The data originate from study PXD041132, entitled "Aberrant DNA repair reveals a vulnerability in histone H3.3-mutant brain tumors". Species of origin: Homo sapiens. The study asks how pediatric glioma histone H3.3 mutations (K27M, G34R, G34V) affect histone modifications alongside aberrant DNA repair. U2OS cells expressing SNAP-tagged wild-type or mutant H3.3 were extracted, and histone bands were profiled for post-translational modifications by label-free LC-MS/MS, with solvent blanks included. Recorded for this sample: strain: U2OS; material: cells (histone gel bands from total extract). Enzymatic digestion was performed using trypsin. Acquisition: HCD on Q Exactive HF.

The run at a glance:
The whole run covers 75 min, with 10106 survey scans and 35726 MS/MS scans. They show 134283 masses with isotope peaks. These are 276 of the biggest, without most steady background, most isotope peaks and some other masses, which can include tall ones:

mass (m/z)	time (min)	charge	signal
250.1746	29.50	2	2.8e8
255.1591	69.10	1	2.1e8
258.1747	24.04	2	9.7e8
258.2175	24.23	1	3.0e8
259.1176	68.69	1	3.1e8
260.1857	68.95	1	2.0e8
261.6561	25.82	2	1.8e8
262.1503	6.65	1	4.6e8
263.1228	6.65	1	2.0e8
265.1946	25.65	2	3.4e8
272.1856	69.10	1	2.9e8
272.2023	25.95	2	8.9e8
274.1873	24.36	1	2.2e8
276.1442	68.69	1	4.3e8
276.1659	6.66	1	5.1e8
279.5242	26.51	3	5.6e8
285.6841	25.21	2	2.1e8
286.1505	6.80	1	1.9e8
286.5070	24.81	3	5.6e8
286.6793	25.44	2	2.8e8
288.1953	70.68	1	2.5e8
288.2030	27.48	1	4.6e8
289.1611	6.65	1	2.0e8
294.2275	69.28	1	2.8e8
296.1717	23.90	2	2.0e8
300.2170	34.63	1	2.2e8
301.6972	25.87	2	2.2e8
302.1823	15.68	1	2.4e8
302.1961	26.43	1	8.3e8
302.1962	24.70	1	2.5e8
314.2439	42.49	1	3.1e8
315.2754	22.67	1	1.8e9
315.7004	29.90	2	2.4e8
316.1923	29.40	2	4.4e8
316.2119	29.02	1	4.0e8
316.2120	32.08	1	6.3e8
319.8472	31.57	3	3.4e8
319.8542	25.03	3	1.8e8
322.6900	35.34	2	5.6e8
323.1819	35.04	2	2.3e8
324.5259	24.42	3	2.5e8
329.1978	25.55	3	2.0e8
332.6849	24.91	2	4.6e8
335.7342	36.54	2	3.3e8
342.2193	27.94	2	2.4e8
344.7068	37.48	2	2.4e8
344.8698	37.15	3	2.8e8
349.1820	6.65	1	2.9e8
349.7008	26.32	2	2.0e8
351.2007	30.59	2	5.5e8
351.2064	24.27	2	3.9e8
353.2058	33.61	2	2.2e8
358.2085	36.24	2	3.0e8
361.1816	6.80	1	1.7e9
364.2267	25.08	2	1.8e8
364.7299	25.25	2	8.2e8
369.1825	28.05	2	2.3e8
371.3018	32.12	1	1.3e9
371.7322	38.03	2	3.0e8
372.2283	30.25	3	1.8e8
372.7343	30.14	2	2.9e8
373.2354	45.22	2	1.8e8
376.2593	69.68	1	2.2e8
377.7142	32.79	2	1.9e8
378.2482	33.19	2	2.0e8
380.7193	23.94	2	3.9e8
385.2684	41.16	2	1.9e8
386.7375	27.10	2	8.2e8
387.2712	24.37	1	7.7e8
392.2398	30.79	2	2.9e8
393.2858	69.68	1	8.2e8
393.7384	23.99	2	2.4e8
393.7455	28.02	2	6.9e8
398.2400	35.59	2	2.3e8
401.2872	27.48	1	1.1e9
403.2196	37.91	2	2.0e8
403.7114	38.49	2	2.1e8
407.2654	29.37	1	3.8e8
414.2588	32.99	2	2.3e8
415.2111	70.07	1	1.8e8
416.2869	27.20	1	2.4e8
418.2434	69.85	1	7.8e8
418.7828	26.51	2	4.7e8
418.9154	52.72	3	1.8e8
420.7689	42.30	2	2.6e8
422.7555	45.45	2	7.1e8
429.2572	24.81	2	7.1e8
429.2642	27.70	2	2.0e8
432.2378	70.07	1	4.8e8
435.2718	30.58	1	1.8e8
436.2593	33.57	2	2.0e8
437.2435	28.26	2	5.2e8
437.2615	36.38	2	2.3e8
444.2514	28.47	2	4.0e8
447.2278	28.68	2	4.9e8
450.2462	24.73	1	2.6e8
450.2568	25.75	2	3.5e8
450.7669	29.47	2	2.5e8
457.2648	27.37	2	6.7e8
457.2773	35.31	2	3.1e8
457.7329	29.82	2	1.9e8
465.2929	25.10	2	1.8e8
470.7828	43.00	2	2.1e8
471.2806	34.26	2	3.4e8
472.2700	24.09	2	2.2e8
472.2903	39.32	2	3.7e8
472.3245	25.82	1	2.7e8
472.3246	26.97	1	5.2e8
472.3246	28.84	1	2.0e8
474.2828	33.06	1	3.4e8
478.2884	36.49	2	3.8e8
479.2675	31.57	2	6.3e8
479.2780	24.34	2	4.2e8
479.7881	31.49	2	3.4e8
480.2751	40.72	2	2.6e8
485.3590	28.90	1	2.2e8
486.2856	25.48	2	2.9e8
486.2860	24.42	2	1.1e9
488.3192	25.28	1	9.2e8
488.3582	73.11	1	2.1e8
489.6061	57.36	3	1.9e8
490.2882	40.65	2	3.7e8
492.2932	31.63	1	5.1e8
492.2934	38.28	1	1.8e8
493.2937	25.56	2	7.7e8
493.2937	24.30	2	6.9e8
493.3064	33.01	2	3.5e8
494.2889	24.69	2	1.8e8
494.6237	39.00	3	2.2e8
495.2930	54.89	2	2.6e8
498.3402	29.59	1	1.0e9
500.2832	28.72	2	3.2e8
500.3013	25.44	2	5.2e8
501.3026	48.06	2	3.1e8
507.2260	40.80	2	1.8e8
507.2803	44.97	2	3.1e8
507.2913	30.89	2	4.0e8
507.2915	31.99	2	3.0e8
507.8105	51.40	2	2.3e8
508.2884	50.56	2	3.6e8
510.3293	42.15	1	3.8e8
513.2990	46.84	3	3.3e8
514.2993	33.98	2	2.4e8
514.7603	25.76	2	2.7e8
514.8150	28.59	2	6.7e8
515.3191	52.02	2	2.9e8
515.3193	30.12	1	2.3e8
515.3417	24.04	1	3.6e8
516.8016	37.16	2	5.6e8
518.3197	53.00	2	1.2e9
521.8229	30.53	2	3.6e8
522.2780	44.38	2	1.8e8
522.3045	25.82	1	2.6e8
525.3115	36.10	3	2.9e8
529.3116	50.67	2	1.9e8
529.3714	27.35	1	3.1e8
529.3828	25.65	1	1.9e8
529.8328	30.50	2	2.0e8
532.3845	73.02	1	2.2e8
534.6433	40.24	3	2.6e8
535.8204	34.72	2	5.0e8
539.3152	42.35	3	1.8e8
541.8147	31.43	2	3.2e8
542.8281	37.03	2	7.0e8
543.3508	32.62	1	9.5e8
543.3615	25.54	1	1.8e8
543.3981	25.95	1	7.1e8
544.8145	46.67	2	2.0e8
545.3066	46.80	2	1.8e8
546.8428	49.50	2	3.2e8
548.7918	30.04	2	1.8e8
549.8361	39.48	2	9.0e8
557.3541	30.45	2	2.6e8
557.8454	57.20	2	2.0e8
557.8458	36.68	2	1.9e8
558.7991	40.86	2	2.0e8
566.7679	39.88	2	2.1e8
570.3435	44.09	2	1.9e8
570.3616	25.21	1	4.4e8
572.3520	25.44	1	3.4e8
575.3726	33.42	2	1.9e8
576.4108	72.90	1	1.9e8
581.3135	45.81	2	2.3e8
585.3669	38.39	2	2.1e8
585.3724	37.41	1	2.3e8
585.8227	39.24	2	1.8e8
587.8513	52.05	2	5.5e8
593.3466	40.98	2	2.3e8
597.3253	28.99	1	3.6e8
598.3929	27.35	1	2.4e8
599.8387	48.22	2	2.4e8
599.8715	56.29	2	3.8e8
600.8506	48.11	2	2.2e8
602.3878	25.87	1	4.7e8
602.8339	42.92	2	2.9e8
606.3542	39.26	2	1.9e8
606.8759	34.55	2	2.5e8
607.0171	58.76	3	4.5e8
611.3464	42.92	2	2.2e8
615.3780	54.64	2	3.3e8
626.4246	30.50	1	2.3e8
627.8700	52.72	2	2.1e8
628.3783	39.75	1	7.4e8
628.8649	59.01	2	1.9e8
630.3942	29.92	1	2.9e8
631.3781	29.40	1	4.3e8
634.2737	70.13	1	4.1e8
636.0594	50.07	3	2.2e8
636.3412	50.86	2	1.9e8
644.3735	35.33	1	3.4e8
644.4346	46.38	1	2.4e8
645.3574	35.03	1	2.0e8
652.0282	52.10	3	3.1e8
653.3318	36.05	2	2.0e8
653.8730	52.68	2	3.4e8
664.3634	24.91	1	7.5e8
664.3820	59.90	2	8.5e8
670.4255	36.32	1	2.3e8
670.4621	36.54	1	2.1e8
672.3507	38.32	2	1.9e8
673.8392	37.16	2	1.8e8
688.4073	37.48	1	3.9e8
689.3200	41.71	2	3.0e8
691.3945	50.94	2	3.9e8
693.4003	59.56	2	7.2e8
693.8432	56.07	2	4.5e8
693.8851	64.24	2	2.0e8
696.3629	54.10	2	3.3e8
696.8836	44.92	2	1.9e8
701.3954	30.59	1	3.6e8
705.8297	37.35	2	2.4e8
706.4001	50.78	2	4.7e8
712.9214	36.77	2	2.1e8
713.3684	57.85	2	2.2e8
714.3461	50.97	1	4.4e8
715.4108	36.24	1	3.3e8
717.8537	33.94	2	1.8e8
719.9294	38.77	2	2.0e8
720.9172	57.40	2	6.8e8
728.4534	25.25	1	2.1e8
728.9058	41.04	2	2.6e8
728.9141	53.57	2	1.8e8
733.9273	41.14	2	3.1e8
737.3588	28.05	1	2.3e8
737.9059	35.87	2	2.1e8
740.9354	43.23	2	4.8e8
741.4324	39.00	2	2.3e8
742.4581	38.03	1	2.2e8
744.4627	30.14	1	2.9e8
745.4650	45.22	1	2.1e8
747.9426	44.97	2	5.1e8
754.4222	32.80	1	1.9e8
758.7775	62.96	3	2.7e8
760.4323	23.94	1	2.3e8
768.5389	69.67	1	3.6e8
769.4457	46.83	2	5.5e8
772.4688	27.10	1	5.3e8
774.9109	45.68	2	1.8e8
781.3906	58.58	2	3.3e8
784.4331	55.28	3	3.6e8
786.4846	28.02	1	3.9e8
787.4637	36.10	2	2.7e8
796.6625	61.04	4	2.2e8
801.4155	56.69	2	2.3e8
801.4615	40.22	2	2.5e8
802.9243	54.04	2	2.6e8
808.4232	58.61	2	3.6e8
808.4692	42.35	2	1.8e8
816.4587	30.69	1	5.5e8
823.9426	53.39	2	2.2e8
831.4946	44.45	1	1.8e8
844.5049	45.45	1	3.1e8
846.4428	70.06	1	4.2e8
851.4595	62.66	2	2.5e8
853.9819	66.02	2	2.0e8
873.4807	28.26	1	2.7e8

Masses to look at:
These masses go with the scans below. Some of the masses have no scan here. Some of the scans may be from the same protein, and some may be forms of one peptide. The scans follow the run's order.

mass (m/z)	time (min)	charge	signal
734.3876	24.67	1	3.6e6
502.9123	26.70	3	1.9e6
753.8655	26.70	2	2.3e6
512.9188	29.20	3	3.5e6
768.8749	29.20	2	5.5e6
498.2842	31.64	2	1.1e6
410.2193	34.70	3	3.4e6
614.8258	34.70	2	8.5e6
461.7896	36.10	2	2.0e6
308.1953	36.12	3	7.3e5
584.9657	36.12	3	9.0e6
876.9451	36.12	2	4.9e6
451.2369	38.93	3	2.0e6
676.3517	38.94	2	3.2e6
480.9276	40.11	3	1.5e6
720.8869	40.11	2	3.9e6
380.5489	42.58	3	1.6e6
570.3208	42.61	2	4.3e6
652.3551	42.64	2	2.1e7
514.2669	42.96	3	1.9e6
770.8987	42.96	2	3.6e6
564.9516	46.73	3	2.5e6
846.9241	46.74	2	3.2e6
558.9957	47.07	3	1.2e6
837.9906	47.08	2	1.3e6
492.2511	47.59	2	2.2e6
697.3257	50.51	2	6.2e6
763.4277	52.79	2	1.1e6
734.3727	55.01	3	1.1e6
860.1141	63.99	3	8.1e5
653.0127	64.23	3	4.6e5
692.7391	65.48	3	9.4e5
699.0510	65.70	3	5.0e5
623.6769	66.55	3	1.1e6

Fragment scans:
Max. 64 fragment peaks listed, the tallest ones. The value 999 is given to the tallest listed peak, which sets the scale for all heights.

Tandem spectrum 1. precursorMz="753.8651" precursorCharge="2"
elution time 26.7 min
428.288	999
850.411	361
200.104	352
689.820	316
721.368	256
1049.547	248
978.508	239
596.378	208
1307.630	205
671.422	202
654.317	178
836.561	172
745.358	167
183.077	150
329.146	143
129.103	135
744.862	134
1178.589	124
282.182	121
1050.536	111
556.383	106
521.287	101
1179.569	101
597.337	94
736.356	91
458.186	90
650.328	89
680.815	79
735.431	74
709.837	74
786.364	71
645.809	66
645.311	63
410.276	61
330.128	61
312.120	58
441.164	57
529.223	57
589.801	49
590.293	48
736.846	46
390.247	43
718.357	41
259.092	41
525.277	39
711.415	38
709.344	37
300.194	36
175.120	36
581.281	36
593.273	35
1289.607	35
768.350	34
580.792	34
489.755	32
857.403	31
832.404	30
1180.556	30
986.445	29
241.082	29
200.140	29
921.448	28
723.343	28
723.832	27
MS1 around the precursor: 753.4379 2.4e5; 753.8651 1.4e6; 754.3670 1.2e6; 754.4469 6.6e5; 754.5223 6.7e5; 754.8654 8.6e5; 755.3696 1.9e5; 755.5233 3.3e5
Peptide call: AQEEAKEAEMSRK
P(correct): 99%
Assigned peaks: 850.411 y7, 200.104 b2, 721.368 y6, 1049.547 y9, 978.508 y8, 1307.630 y11, 654.317 y11++, 745.358 p-NH3++, 183.077 b2-NH3, 329.146 b3, 129.103 y1-H2O, 744.862 p-H2O++, 1178.589 y10, 521.287 y4, 458.186 b4, 650.328 y5, 680.815 b12++, 709.837 y12-NH3++, 786.364 b7, 645.809 y11-NH3++, 645.311 y11-H2O++, 330.128 internal EEA, 312.120 b3-NH3, 441.164 b4-NH3, 529.223 b5, 589.801 y10++, 390.247 y3, 718.357 y12++, 259.092 internal EE, 525.277 y9++, 709.344 y12-H2O++, 581.281 y10-NH3++, 1289.607 y11-H2O, 768.350 b7-H2O, 580.792 y10-H2O++, 489.755 y8++, 857.403 b8, 832.404 y7-H2O, 986.445 b9, 241.082 internal EE-H2O, 200.140 internal AK

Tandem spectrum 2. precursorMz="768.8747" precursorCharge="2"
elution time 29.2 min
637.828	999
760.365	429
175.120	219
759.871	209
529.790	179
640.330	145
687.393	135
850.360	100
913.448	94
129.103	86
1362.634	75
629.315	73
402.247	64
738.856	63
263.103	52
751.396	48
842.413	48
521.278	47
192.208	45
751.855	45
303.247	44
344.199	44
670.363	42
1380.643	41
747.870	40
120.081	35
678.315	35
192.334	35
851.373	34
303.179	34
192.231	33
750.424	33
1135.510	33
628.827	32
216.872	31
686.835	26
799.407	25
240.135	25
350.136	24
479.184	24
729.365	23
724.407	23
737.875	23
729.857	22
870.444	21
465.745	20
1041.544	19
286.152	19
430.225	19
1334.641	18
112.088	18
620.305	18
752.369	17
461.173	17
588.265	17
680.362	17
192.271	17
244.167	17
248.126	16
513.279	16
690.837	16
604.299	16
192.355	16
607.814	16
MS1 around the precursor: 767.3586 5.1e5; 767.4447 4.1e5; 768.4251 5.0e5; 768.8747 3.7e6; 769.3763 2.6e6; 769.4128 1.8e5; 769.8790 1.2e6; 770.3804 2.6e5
Peptide call: FDSEKAGDREVQR
P(correct): 99%
Assigned peaks: 637.828 y11++, 760.365 p-NH3++, 175.120 y1, 759.871 p-H2O++, 529.790 y9++, 687.393 y5, 850.360 b8, 913.448 y8-NH3, 1362.634 b12, 629.315 y11-NH3++, 402.247 y3, 263.103 b2, 842.413 y7-NH3, 521.278 y9-NH3++, 670.363 y5-NH3, 120.081 imm(F), 678.315 b6, 303.179 y2, 1135.510 b10, 628.827 y11-H2O++, 686.835 y12-NH3++, 350.136 b3, 479.184 b4, 465.745 y8++, 1041.544 y9-NH3, 286.152 y2-NH3, 430.225 y7++, 1334.641 a12, 112.088 imm(R-NH3), 461.173 b4-H2O, 513.279 y4-H2O

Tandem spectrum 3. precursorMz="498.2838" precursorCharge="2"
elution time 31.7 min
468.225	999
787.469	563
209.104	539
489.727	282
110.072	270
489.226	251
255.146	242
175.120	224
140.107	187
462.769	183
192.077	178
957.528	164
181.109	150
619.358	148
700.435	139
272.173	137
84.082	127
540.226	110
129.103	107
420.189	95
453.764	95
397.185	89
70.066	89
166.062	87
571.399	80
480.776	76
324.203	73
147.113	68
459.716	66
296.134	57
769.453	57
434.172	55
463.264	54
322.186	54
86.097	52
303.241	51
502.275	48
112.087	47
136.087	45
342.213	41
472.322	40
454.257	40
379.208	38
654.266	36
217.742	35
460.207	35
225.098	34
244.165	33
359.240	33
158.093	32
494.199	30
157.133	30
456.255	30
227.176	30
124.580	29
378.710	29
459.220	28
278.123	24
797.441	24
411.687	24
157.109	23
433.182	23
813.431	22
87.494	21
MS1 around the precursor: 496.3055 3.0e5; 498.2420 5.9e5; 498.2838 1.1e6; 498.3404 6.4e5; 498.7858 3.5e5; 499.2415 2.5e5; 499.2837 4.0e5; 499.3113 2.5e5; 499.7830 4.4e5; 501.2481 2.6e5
Peptide call: AHSEVIK[Propionyl]R
P(correct): 90%
Assigned peaks: 787.469 y6, 209.104 b2, 110.072 imm(H), 175.120 y1, 462.769 y7++, 181.109 a2, 700.435 y5, 453.764 y7-H2O++, 571.399 y4, 296.134 b3, 769.453 y6-H2O, 86.097 imm(L/I), 112.087 imm(R-NH3), 342.213 y2-NH3, 472.322 y3, 454.257 y7-NH3++, 359.240 y2, 158.093 y1-NH3, 278.123 b3-H2O, 157.109 y1-H2O

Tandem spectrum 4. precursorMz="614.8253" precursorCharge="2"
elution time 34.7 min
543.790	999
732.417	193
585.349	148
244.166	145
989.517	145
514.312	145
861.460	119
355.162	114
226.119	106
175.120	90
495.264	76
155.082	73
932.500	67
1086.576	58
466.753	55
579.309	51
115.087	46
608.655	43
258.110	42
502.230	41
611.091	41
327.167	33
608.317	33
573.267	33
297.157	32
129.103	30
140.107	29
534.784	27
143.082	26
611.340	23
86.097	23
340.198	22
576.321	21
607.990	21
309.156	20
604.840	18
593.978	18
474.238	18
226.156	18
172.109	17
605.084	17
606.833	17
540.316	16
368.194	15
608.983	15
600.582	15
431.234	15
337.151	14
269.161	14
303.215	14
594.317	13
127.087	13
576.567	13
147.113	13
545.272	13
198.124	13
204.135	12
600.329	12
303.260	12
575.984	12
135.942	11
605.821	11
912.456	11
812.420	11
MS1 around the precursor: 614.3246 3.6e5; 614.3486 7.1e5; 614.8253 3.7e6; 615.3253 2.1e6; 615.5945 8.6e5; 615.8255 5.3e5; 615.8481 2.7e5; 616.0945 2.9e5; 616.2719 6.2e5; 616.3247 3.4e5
Peptide call: AAPGAEFAPNKR
P(correct): 99%
Assigned peaks: 543.790 y10++, 732.417 y6, 585.349 y5, 989.517 y9, 514.312 y4, 861.460 y7, 355.162 internal PGAE, 226.119 internal APG, 175.120 y1, 495.264 y9++, 155.082 internal PG, 932.500 y8, 1086.576 y10, 466.753 y8++, 579.309 y11++, 115.087 a2, 258.110 internal GAE, 502.230 internal PGAEF, 573.267 internal PGAEFA, 297.157 b4, 534.784 y10-H2O++, 143.082 b2, 340.198 a5, 368.194 b5, 431.234 y7++, 269.161 a4, 303.215 y2, 127.087 internal PG-CO, 605.821 p-H2O++

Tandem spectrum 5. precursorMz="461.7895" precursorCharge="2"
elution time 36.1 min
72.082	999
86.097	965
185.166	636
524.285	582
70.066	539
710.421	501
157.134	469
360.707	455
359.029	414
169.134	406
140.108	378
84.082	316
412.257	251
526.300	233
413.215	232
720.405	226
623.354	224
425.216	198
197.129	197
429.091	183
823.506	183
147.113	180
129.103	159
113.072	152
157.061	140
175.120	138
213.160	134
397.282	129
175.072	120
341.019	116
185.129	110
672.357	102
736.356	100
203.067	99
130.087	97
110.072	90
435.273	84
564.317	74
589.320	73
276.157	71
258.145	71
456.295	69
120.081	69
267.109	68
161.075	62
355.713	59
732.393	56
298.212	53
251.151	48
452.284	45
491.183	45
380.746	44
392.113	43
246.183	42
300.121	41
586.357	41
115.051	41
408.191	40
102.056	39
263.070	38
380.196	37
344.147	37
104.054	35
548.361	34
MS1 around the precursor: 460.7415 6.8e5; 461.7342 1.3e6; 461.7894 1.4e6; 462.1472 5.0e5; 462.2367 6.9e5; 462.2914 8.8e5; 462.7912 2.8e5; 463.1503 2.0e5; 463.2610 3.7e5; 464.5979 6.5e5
Peptide call: VLK[Propionyl]IHEK
P(correct): 90%
Assigned peaks: 72.082 imm(V), 86.097 imm(L/I), 185.166 a2, 710.421 y5, 84.082 imm(K-NH3), 412.257 y6++, 526.300 y4, 413.215 y3, 823.506 y6, 147.113 y1, 129.103 y1-H2O, 213.160 b2, 397.282 b3, 130.087 y1-NH3, 110.072 imm(H), 435.273 internal K[Propionyl]IH, 564.317 internal K[Propionyl]IHE, 276.157 y2, 258.145 y2-H2O, 267.109 internal HE, 355.713 y5++, 298.212 internal LK[Propionyl], 251.151 internal IH, 102.056 imm(E), 380.196 internal IHE, 548.361 internal LK[Propionyl]IH

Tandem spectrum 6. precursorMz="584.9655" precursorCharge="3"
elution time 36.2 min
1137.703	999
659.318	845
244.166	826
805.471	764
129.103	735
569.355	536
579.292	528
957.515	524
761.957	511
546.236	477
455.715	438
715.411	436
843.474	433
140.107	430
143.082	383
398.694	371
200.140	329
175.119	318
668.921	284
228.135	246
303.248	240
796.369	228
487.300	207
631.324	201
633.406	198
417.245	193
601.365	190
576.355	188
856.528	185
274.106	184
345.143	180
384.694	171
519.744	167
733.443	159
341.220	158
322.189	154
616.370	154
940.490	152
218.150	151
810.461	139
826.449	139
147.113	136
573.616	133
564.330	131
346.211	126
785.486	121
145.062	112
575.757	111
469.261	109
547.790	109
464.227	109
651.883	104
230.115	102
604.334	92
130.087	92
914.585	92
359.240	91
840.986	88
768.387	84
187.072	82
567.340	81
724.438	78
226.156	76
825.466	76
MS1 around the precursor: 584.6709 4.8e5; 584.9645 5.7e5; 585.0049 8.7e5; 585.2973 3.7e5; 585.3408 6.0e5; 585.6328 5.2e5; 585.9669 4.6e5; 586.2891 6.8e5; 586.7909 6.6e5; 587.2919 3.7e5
Peptide call: RMEELHNQEVQK[Propionyl]R
P(correct): 90%
Assigned peaks: 659.318 b5, 579.292 p-NH3+++, 957.515 y7, 546.236 b4, 455.715 b7++, 715.411 y5, 843.474 y6, 398.694 b6++, 175.119 y1, 487.300 y3, 631.324 a5, 519.744 b8++, 940.490 y7-NH3, 826.449 y6-NH3, 575.757 b9-NH3++, 547.790 y8++, 604.334 y9++, 359.240 y2, 825.466 y6-H2O

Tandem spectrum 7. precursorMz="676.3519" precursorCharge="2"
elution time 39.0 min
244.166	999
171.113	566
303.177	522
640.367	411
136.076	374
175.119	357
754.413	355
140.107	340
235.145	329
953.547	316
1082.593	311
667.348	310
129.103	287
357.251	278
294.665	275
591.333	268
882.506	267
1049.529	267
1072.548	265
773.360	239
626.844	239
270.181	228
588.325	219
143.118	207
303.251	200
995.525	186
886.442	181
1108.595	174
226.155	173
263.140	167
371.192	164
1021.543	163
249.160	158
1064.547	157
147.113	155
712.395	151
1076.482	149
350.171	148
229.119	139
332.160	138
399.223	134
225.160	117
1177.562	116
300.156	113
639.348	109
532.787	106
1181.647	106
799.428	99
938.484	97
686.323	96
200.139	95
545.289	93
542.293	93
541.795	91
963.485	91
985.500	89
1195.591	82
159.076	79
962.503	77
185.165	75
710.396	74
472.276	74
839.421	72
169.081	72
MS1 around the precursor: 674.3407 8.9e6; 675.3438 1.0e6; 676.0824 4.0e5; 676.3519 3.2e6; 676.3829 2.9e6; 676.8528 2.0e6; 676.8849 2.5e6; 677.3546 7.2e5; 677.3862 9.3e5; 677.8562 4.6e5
Peptide call: VYSVLSDREQR
P(correct): 99%
Assigned peaks: 303.177 y2, 136.076 imm(Y), 175.119 y1, 235.145 a2, 667.348 p-H2O++, 1049.529 b9, 1072.548 y9-NH3, 773.360 y6-NH3, 588.325 y4, 886.442 y7-NH3, 263.140 b2, 350.171 b3, 332.160 b3-H2O, 686.323 y5-NH3, 545.289 y9++, 985.500 y8-NH3
Probably co-isolated: VAVEAKNPADLPK (2+, m/z 676.38): 147.113 y1, 171.113 b2, 244.166 y2, 270.181 b3, 357.251 y3, 399.223 b4, 472.276 y4, 640.367 y6, 712.395 b7, 754.413 y7, 882.506 y8, 953.547 y9, 995.525 b10, 1082.593 y10, 1108.595 b11, 1181.647 y11

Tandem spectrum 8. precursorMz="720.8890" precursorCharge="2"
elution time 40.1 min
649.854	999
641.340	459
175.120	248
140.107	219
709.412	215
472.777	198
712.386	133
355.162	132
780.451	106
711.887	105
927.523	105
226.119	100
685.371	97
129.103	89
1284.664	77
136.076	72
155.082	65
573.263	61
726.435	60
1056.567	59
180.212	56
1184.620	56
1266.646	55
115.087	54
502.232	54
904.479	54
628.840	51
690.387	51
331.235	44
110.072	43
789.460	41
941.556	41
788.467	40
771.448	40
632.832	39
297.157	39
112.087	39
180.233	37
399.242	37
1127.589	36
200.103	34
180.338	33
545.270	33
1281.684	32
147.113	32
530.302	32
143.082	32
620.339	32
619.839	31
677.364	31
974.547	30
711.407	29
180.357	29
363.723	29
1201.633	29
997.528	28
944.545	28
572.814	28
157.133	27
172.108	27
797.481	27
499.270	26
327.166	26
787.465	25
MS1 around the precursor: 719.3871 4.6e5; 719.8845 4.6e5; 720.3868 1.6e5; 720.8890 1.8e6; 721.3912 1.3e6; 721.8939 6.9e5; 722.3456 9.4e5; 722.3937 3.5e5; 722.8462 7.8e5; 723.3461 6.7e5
Against scan 4, this peptide measures about 212.13 Da heavier. Recurring here: scan 4's b2, b4 and y1. Moved by the same mass, divided by the ion's charge: that scan's y4 to 726.435 (y5 here), y5 to 797.481 (y6 here), y6 to 944.545 (y7 here), y8++ to 572.814 (y9++ here), y10++ to 649.854 (y11++ here).
Peptide call: AAPGAEFAPNK[Propionyl]RR
P(correct): 90%
Assigned peaks: 649.854 y11++, 641.340 y11-NH3++, 175.120 y1, 709.412 y5-NH3, 472.777 y7++, 712.386 p-H2O++ M+1, 355.162 internal PGAE, 780.451 y6-NH3, 711.887 p-H2O++, 927.523 y7-NH3, 226.119 internal APG, 685.371 y12++, 155.082 internal PG, 726.435 y5, 1056.567 y8-NH3, 1184.620 y10-NH3, 115.087 a2, 502.232 internal PGAEF, 297.157 b4, 112.087 imm(R-NH3), 399.242 y6++, 1127.589 y9-NH3, 1281.684 y11-NH3, 143.082 b2, 944.545 y7, 572.814 y9++, 797.481 y6

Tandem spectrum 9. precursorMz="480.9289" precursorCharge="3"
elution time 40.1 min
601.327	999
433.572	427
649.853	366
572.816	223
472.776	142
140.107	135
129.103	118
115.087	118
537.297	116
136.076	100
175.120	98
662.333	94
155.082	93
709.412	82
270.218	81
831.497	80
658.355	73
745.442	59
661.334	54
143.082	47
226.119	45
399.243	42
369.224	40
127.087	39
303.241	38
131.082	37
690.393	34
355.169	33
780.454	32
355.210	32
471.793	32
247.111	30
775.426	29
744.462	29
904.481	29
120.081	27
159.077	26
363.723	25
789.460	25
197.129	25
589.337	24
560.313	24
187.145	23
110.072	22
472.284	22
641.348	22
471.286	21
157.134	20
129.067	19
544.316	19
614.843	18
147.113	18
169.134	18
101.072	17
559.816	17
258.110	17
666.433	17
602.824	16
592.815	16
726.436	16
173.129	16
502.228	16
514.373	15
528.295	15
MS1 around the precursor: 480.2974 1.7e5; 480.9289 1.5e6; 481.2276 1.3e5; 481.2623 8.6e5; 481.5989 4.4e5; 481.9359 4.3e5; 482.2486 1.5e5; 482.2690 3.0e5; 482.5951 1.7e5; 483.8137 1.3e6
The same neutral mass as scan 8, at another charge and at about the same time. The peaks in common include scan 8's b2, y1, y5, y6++, y7++, y9++ and y11++.
Peptide call: AAPGAEFAPNK[Propionyl]RR
P(correct): 85%
Assigned peaks: 601.327 y10++, 433.572 y11+++, 649.853 y11++, 572.816 y9++, 472.776 y7++, 115.087 a2, 537.297 y8++, 175.120 y1, 155.082 internal PG, 709.412 y5-NH3, 143.082 b2, 226.119 internal APG, 399.243 y6++, 127.087 internal PG-CO, 780.454 y6-NH3, 355.210 y5-NH3++, 120.081 imm(F), 363.723 y5++, 129.067 internal GA, 101.072 internal GA-CO, 258.110 internal GAE, 592.815 y10-NH3++, 726.436 y5, 502.228 internal PGAEF, 528.295 y8-H2O++

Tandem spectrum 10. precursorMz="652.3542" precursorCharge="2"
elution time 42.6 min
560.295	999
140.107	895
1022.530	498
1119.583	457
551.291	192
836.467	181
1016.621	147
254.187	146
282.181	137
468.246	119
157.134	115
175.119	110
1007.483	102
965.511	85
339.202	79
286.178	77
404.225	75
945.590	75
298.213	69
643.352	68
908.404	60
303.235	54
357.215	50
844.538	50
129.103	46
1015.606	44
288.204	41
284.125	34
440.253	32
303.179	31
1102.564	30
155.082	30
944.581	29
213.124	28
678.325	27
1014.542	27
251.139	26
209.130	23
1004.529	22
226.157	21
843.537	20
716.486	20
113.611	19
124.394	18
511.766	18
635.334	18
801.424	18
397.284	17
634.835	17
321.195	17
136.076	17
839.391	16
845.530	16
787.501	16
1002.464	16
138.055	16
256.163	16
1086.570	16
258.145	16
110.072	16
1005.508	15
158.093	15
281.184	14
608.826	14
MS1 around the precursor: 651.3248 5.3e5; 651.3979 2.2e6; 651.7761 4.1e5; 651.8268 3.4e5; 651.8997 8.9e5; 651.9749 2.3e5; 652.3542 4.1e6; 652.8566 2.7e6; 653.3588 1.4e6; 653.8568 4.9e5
Peptide call: K[Propionyl]PGEK[Propionyl]TFTQR
P(correct): 90%
Assigned peaks: 560.295 y9++, 1022.530 y8, 1119.583 y9, 551.291 y4, 836.467 y6, 254.187 a2, 282.181 b2, 468.246 b4, 157.134 a1, 175.119 y1, 965.511 y7, 339.202 b3, 286.178 internal K[Propionyl]T, 404.225 y3, 643.352 p-H2O++, 284.125 internal PGE, 440.253 a4, 303.179 y2, 1102.564 y9-NH3, 155.082 internal PG, 1004.529 y8-H2O, 511.766 y8++, 635.334 b5-NH3, 321.195 b3-H2O, 1005.508 y8-NH3, 158.093 y1-NH3

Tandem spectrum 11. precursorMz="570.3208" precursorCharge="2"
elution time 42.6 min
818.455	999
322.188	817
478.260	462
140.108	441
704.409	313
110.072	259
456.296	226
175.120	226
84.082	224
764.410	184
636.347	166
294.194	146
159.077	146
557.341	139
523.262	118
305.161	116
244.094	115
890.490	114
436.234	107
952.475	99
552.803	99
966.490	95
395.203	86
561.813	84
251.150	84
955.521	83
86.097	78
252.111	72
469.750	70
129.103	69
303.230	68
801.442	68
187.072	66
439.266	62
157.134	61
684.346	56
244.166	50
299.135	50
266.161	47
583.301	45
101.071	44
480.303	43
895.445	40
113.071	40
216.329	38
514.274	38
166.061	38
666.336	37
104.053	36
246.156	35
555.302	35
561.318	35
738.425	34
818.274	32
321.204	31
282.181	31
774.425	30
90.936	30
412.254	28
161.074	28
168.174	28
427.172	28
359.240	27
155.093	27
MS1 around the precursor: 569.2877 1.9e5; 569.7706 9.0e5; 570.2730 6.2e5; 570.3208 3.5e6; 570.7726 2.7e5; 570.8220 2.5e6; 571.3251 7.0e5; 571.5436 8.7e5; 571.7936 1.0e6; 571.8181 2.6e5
Peptide call: K[Propionyl]HNFTPLAR
P(correct): 85%
Assigned peaks: 818.455 y7, 322.188 b2, 478.260 y8++, 704.409 y6, 110.072 imm(H), 456.296 y4, 175.120 y1, 294.194 a2, 557.341 y5, 305.161 b2-NH3, 436.234 b3, 561.813 p-NH3++, 955.521 y8, 86.097 imm(L/I), 252.111 internal HN, 469.750 y8-NH3++, 439.266 y4-NH3, 157.134 a1, 684.346 b5, 583.301 b4, 666.336 b5-H2O, 246.156 y2, 555.302 a4, 561.318 p-H2O++, 282.181 internal PLA, 359.240 y3

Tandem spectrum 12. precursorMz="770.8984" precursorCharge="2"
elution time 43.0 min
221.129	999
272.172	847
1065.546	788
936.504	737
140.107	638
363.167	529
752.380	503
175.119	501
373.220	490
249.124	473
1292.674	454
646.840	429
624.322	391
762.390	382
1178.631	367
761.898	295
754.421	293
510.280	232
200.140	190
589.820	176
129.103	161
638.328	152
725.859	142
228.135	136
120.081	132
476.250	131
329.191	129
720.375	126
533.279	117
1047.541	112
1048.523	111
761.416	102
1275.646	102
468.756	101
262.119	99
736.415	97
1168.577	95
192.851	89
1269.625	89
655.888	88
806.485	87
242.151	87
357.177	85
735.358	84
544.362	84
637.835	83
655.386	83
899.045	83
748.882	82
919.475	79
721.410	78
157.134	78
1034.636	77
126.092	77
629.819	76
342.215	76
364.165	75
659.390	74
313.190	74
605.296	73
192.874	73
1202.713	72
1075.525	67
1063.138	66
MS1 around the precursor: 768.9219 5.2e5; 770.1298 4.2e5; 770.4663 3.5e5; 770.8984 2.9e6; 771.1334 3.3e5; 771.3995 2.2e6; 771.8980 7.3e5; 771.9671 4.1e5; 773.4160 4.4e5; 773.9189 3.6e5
Peptide call: TFNLEK[Propionyl]QNHTPR
P(correct): 90%
Assigned peaks: 221.129 a2, 272.172 y2, 1065.546 y8, 936.504 y7, 363.167 b3, 752.380 y6, 175.119 y1, 373.220 y3, 249.124 b2, 1292.674 y10, 646.840 y10++, 624.322 y5, 762.390 p-NH3++, 1178.631 y9, 761.898 p-H2O++, 510.280 y4, 200.140 internal NL-CO, 589.820 y9++, 638.328 y10-NH3++, 228.135 internal NL, 120.081 imm(F), 476.250 b4, 720.375 y11++, 533.279 y8++, 1047.541 y8-H2O, 1048.523 y8-NH3, 1275.646 y10-NH3, 468.756 y7++, 262.119 internal FN, 1168.577 b9, 1269.625 b10, 357.177 internal NLE, 735.358 y6-NH3, 637.835 y10-H2O++, 919.475 y7-NH3, 313.190 internal K[Propionyl]Q, 605.296 b5

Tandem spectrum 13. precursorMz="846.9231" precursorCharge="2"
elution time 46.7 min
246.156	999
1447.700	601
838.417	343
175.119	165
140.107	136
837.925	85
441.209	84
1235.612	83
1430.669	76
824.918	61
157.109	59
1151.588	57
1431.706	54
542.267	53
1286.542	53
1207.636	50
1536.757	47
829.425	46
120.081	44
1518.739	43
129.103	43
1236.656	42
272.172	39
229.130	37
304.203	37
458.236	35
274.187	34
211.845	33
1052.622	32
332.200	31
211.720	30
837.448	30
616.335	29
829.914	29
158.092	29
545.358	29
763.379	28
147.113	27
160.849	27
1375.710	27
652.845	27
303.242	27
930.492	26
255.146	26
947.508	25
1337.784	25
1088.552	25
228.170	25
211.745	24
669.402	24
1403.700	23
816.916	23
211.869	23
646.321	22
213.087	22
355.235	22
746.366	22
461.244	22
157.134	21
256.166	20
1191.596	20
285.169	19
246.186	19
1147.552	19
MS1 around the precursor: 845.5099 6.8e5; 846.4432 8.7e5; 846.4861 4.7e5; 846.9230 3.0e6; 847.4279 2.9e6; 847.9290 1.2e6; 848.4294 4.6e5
Peptide call: RQQEGFK[Propionyl]GTFPDAR
P(correct): 90%
Assigned peaks: 246.156 y2, 1447.700 b12, 838.417 p-NH3++, 175.119 y1, 837.925 p-H2O++, 441.209 y4-NH3, 1235.612 b10, 1430.669 b12-NH3, 157.109 y1-H2O, 1151.588 y10, 542.267 b4, 1536.757 y13, 120.081 imm(F), 1518.739 b13, 229.130 y2-NH3, 304.203 internal FK[Propionyl]-CO, 458.236 y4, 332.200 internal FK[Propionyl], 158.092 y1-NH3, 763.379 y7, 930.492 b7, 947.508 y8, 1088.552 b9, 213.087 internal PD, 746.366 b6, 285.169 b2

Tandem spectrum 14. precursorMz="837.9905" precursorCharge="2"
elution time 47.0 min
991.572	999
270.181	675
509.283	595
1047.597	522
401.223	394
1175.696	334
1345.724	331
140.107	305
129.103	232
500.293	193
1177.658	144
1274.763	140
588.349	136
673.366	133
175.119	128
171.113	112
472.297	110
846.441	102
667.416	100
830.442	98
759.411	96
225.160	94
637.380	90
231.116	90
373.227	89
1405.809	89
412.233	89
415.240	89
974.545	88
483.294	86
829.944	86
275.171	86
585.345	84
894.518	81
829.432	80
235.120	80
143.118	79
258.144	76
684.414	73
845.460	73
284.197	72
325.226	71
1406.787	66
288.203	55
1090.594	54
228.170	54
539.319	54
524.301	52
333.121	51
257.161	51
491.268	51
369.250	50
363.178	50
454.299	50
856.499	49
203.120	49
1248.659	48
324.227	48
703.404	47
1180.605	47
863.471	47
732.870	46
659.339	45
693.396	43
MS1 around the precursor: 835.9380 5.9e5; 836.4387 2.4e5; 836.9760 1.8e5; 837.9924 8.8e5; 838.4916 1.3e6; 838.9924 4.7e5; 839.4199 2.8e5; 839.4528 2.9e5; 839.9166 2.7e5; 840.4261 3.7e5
Peptide call: GLVMVK[Propionyl]PGSIKPHQK
P(correct): 90%
Assigned peaks: 991.572 y9, 270.181 b3, 509.283 y4, 401.223 b4, 1175.696 y10, 129.103 y1-H2O, 500.293 b5, 1274.763 y11, 588.349 y10++, 171.113 b2, 472.297 a5, 637.380 y5, 231.116 internal VM, 373.227 a4, 1405.809 y12, 412.233 y3, 415.240 internal MVK[Propionyl], 974.545 y9-NH3, 483.294 internal PGSIK, 275.171 y2, 894.518 y8, 235.120 internal PH, 143.118 a2, 258.144 y2-NH3, 684.414 b6, 284.197 internal VK[Propionyl], 257.161 y2-H2O, 363.178 internal PHQ, 203.120 internal VM-CO, 703.404 y12++

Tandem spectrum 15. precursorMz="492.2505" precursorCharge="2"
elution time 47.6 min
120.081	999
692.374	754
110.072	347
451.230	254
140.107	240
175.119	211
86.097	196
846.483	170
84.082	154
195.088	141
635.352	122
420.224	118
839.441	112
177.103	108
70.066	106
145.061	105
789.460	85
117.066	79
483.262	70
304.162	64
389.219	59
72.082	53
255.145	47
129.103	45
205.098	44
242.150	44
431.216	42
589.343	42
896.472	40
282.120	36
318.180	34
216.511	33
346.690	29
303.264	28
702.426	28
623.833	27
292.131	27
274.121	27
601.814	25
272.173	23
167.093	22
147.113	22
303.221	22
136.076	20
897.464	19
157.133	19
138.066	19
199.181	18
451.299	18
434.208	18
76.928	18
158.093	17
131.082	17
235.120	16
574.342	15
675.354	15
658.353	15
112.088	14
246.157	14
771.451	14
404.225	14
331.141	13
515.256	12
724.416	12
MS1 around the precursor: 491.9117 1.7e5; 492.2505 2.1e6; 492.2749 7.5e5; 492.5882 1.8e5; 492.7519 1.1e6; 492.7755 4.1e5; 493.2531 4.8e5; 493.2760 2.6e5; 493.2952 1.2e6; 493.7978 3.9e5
Peptide call: SGFGK[Propionyl]FER
P(correct): 90%
Assigned peaks: 120.081 imm(F), 692.374 y5, 451.230 y3, 175.119 y1, 635.352 y4, 420.224 y6++, 839.441 y6, 177.103 internal GF-CO, 145.061 b2, 117.066 a2, 304.162 y2, 389.219 internal FGK[Propionyl], 205.098 internal GF, 242.150 internal GK[Propionyl], 896.472 y7, 318.180 y4++, 346.690 y5++, 292.131 b3, 274.121 b3-H2O, 434.208 y3-NH3, 158.093 y1-NH3, 675.354 y5-NH3, 112.088 imm(R-NH3), 331.141 b4-H2O

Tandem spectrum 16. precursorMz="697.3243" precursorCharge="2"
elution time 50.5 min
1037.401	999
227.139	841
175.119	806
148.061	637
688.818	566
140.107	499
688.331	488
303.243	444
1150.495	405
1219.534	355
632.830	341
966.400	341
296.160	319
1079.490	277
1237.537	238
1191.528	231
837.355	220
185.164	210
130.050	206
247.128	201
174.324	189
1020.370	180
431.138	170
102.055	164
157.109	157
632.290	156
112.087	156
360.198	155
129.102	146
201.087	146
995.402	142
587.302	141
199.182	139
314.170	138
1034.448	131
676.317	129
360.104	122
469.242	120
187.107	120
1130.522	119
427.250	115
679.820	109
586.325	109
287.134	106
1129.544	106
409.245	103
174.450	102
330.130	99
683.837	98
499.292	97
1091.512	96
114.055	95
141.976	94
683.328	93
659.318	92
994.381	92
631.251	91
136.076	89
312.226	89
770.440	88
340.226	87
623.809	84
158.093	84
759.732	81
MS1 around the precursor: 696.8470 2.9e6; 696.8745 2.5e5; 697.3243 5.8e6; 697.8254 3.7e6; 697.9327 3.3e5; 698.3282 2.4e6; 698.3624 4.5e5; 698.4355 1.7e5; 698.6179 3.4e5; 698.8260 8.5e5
Peptide call: EK[Propionyl]LEMEMEAAR picked at isotope +1
P(correct): 35%
Assigned peaks: 175.119 y1, 966.400 y8, 296.160 b2-H2O, 1079.490 y9, 837.355 y7, 102.055 a1, 157.109 y1-H2O, 112.087 imm(R-NH3), 314.170 b2, 427.250 b3, 409.245 b3-H2O, 158.093 y1-NH3

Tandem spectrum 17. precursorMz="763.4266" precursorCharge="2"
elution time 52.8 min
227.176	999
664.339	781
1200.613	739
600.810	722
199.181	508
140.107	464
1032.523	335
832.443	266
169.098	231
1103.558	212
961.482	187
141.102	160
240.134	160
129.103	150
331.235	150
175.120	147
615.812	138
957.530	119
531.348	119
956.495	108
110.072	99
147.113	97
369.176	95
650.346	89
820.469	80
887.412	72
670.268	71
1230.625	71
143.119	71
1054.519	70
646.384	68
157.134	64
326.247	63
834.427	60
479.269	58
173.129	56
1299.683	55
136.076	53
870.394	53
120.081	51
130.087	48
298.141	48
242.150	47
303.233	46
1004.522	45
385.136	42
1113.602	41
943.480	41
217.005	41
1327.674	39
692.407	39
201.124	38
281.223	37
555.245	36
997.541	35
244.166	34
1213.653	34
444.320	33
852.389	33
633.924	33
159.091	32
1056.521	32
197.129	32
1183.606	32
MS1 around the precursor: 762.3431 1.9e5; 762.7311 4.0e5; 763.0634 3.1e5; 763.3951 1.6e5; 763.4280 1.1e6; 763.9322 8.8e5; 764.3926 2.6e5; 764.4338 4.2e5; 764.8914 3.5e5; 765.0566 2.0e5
Peptide call: LLVPAAEGEDSLK[Propionyl]K
P(correct): 90%
Assigned peaks: 227.176 b2, 1200.613 y11, 600.810 y11++, 199.181 a2, 1032.523 y9, 832.443 y7, 169.098 internal PA, 1103.558 y10, 961.482 y8, 141.102 internal PA-CO, 240.134 internal PAA, 129.103 y1-H2O, 331.235 y2, 531.348 y4, 147.113 y1, 369.176 internal PAAE, 650.346 y12++, 646.384 y5, 326.247 b3, 173.129 internal SL-CO, 1299.683 y12, 130.087 y1-NH3, 943.480 y8-H2O, 201.124 internal SL, 555.245 internal PAAEGE, 444.320 y3, 197.129 internal VP

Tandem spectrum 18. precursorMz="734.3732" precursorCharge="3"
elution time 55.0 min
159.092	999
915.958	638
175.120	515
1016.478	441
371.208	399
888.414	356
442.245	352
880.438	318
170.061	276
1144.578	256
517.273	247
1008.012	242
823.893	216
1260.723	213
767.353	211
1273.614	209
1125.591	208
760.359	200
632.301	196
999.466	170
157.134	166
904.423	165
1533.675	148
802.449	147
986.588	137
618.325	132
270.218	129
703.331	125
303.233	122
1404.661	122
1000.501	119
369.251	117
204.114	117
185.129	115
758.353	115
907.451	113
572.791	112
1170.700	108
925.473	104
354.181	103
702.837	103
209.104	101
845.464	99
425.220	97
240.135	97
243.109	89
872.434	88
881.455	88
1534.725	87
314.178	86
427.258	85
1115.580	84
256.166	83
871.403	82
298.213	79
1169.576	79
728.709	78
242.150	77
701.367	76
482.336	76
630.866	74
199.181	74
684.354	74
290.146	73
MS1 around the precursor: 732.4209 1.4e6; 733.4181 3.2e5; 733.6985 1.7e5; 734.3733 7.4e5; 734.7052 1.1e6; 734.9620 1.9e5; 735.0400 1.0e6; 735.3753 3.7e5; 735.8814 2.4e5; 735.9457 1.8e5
Peptide call: WK[Propionyl]ALIEMEKQQQDQVDR
P(correct): 90%
Assigned peaks: 159.092 imm(W), 915.958 y15++, 175.120 y1, 1016.478 y8, 371.208 b2, 888.414 y7, 442.245 b3, 880.438 y14++, 1144.578 y9, 517.273 y4, 1008.012 y16++, 823.893 y13++, 767.353 y12++, 1273.614 y10, 760.359 y6, 632.301 y5, 157.134 internal AL-CO, 1404.661 y11, 369.251 internal K[Propionyl]AL, 185.129 internal AL, 758.353 y12-H2O++, 907.451 y15-NH3++, 572.791 y9++, 354.181 b2-NH3, 702.837 y11++, 425.220 b3-NH3, 427.258 internal ALIE, 256.166 internal K[Propionyl]A, 298.213 internal ALI, 482.336 internal K[Propionyl]ALI, 290.146 y2

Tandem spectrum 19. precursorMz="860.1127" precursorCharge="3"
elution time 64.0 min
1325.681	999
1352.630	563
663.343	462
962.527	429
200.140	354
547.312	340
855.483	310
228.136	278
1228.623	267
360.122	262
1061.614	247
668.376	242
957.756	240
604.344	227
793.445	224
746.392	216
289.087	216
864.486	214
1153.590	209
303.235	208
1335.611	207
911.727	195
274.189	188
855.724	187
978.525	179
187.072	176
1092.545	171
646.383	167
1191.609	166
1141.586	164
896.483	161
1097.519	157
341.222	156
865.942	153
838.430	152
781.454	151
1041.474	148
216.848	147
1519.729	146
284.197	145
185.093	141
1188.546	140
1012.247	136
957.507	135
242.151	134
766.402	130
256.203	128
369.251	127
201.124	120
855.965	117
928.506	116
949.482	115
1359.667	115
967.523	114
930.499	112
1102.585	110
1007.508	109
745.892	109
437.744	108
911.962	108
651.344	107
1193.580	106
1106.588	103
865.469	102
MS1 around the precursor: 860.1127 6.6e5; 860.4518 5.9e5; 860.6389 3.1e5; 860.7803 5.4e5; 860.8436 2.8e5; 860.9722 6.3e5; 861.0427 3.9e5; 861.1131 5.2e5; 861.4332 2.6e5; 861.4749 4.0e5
Peptide call: NIIQQAIDAGEVPSYNAFVK[Propionyl]ESK picked at isotope +1
P(correct): 60%
Close rivals: NIIQQAIDAGEVPSYNAFVKESK[Propionyl] picked at isotope +1, probability 10%
Assigned peaks under the best match: 1325.681 y11, 663.343 y11++, 200.140 a2, 547.312 y4, 228.136 b2, 1228.623 y10, 668.376 b6, 793.445 y6, 864.486 y7, 1153.590 b11, 978.525 y8, 646.383 y5, 1141.586 y9, 896.483 b8, 341.222 b3, 781.454 b7, 967.523 b9, 1007.508 b10-NH3, 651.344 b6-NH3

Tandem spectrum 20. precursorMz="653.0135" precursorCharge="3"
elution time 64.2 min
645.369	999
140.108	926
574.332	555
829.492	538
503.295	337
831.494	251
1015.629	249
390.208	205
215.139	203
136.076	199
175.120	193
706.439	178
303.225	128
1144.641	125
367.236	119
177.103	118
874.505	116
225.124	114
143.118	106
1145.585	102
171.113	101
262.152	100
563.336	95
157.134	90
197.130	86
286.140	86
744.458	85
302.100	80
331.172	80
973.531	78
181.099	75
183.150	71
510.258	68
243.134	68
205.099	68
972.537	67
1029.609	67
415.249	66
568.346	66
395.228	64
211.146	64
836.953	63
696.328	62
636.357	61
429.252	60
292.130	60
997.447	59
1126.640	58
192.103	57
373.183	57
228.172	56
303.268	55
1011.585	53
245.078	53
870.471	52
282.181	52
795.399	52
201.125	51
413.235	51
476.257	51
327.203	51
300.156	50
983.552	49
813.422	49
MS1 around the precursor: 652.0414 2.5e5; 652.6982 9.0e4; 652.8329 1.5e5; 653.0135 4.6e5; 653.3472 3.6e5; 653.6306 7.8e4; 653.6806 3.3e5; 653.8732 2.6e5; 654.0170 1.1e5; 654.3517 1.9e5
Peptide call: ELGLDEGVDSLK[Propionyl]AAIQSR
P(correct): 90%
Assigned peaks: 645.369 y6, 574.332 y5, 829.492 y7, 503.295 y4, 390.208 y3, 215.139 a2, 175.120 y1, 1144.641 y10, 225.124 b2-H2O, 143.118 internal LG-CO, 171.113 internal LG, 262.152 y2, 286.140 internal GLD, 302.100 internal DEG, 510.258 b5-H2O, 243.134 b2, 1029.609 y9, 415.249 y7++, 395.228 b4-H2O, 696.328 b7-H2O, 997.447 b10-H2O, 373.183 y3-NH3, 245.078 internal DE, 201.125 internal SL, 327.203 internal K[Propionyl]AA, 300.156 b3

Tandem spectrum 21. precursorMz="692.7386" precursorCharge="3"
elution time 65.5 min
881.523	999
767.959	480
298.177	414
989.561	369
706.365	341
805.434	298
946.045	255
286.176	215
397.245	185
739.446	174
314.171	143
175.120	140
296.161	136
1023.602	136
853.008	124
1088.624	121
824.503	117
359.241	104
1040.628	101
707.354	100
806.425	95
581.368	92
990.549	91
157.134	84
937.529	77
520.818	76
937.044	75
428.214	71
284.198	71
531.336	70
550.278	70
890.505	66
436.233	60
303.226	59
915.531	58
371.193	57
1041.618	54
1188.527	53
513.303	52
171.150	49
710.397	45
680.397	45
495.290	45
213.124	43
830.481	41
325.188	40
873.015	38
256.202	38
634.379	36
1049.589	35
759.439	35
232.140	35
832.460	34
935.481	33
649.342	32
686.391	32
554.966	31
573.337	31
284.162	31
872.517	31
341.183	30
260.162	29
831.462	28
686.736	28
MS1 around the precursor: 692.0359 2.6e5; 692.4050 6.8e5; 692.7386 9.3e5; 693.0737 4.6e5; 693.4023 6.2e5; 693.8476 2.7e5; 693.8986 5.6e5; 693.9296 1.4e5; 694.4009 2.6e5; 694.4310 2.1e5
Peptide call: K[Propionyl]EGGLGPLNIPLLADVTRR picked at isotope +1
P(correct): 75%
Assigned peaks: 881.523 y17++, 767.959 y14++, 946.045 y18++, 286.176 a2, 739.446 y13++, 314.171 b2, 175.120 y1, 296.161 b2-H2O, 1023.602 y9-NH3, 853.008 y16++, 824.503 y15++, 1040.628 y9, 157.134 a1, 937.529 y18-NH3++, 520.818 y9++, 937.044 y18-H2O++, 428.214 b4, 531.336 y4, 371.193 b3, 830.481 y7, 325.188 internal PLN, 873.015 y17-NH3++, 634.379 y11++, 759.439 y14-NH3++, 872.517 y17-H2O++, 686.736 p-NH3+++

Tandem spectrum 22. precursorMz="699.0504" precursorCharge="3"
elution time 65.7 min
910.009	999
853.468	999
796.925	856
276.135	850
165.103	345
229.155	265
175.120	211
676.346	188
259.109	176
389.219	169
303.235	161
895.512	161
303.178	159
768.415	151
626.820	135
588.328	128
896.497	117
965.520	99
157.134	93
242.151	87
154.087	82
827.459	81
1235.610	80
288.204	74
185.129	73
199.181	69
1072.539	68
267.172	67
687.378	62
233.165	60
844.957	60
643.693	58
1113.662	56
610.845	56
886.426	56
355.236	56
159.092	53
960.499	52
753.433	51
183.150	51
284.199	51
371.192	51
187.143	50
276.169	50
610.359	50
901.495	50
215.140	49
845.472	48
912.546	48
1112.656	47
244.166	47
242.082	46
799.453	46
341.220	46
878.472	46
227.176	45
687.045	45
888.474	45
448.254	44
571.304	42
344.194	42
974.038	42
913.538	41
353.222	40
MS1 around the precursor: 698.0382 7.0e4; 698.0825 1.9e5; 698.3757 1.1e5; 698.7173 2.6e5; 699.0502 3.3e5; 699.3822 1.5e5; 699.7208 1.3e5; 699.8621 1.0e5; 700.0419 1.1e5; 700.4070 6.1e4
Peptide call: FQILGK[Propionyl]VYSVLSDREQR picked at isotope +1
P(correct): 90%
Assigned peaks: 910.009 y15++, 853.468 y14++, 796.925 y13++, 276.135 b2, 175.120 y1, 676.346 y11++, 259.109 b2-NH3, 389.219 b3, 303.178 y2, 768.415 y12++, 626.820 y10++, 588.328 y4, 896.497 b15++, 965.520 y16-NH3++, 242.151 internal QI, 1235.610 y10-NH3, 199.181 internal IL-CO, 1072.539 y9-NH3, 844.957 y14-NH3++, 355.236 internal QIL, 284.199 internal K[Propionyl]V, 901.495 y15-NH3++, 341.220 internal GK[Propionyl]V, 227.176 internal IL, 974.038 y16++

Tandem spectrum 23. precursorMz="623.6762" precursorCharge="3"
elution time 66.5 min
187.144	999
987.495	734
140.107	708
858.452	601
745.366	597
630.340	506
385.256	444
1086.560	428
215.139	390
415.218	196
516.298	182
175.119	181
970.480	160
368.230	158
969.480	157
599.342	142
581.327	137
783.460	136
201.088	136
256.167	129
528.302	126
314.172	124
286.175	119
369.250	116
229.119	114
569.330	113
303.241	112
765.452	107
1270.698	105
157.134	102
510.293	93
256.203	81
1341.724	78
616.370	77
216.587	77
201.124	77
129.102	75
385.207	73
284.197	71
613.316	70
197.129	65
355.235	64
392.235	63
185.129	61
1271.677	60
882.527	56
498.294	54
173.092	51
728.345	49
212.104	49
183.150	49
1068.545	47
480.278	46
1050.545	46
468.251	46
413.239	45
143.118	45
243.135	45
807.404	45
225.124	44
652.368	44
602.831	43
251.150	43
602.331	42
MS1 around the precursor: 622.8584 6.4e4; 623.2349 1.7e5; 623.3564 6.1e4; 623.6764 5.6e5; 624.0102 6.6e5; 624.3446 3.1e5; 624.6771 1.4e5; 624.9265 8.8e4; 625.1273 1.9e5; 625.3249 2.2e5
Peptide call: TLAEIAK[Propionyl]VELDNMPLR
P(correct): 90%
Assigned peaks: 187.144 a2, 987.495 y8, 858.452 y7, 745.366 y6, 630.340 y5, 385.256 y3, 1086.560 y9, 215.139 b2, 415.218 b4, 516.298 y4, 175.119 y1, 970.480 y8-H2O M+1, 368.230 y3-NH3, 969.480 y8-H2O, 599.342 b6, 581.327 b6-H2O, 783.460 b7, 201.088 internal AE, 256.167 internal AK[Propionyl], 528.302 b5, 314.172 internal LAE, 286.175 b3, 369.250 internal IAK[Propionyl], 229.119 internal VE, 765.452 b7-H2O, 1270.698 y10, 157.134 internal LA-CO, 510.293 b5-H2O, 256.203 internal K[Propionyl]V-CO, 1341.724 y11, 201.124 internal VE-CO, 385.207 internal AEIA, 284.197 internal K[Propionyl]V, 613.316 y5-NH3, 197.129 b2-H2O, 355.235 internal AK[Propionyl]V, 392.235 b7++, 185.129 internal LA, 882.527 b8, 498.294 internal EIAK[Propionyl], 173.092 internal AE-CO, 728.345 y6-NH3, 1068.545 y9-H2O, 413.239 internal K[Propionyl]VE, 243.135 internal EI, 225.124 internal EI-H2O

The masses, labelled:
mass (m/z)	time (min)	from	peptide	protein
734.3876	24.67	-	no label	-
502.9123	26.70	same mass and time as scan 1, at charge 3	AQEEAKEAEMSRK	DNAJC9
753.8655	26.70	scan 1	AQEEAKEAEMSRK	DNAJC9
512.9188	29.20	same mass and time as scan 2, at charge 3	FDSEKAGDREVQR	PSMC3
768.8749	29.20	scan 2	FDSEKAGDREVQR	PSMC3
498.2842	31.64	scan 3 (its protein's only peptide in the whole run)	AHSEVIK[Propionyl]R	MAGEC1 (rests on one peptide)
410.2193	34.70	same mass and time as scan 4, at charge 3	AAPGAEFAPNKR	NONO
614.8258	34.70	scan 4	AAPGAEFAPNKR	NONO
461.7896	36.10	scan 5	VLK[Propionyl]IHEK	SEC11A (or a close relative)
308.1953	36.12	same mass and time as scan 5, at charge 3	VLK[Propionyl]IHEK	SEC11A (or a close relative)
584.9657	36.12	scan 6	RMEELHNQEVQK[Propionyl]R	NONO
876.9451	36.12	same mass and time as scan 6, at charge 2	RMEELHNQEVQK[Propionyl]R	NONO
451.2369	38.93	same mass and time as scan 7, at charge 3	VYSVLSDREQR	DNAJC9
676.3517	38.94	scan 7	VYSVLSDREQR	DNAJC9
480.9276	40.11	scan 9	AAPGAEFAPNK[Propionyl]RR	NONO
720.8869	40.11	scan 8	AAPGAEFAPNK[Propionyl]RR	NONO
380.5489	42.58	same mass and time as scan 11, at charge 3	K[Propionyl]HNFTPLAR	ACAA2
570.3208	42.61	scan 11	K[Propionyl]HNFTPLAR	ACAA2
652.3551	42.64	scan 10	K[Propionyl]PGEK[Propionyl]TFTQR	NONO
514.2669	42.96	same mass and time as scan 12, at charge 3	TFNLEK[Propionyl]QNHTPR	NONO
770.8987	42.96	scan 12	TFNLEK[Propionyl]QNHTPR	NONO
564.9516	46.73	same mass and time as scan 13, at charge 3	RQQEGFK[Propionyl]GTFPDAR	NONO
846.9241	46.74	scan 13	RQQEGFK[Propionyl]GTFPDAR	NONO
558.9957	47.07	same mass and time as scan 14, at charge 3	GLVMVK[Propionyl]PGSIKPHQK	TUFM
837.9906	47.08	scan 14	GLVMVK[Propionyl]PGSIKPHQK	TUFM
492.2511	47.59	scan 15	SGFGK[Propionyl]FER	DDX3X
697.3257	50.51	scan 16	EK[Propionyl]LEMEMEAAR picked at isotope +1 (only a guess)	NONO, if the peptide is right
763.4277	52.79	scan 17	LLVPAAEGEDSLK[Propionyl]K	QKI
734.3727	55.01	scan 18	WK[Propionyl]ALIEMEKQQQDQVDR	NONO
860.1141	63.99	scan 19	NIIQQAIDAGEVPSYNAFVK[Propionyl]ESK picked at isotope +1 (uncertain)	DNAJC9, if the peptide is right
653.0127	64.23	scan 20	ELGLDEGVDSLK[Propionyl]AAIQSR	DNAJC9
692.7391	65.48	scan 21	K[Propionyl]EGGLGPLNIPLLADVTRR picked at isotope +1 (uncertain)	PRDX2, if the peptide is right
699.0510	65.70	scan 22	FQILGK[Propionyl]VYSVLSDREQR picked at isotope +1	DNAJC9
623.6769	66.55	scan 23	TLAEIAK[Propionyl]VELDNMPLR	NONO

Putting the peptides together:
- Scans 1, 7, 20 and 22: 4 peptides of DnaJ homolog subfamily C member 9 (DNAJC9, Q8WXX5). These scans cover residues 59-75 and 193-223 of its 260 residues. Scan 19 may belong here too.
- Scans 4, 6, 8, 9, 10, 12, 13, 18 and 23: 8 peptides of Non-POU domain-containing octamer-binding protein (NONO, Q15233). These scans cover residues 6-17, 64-73, 120-135, 271-287, 325-337, 365-378 and 457-469 of its 471 residues. Scan 16 may belong here too.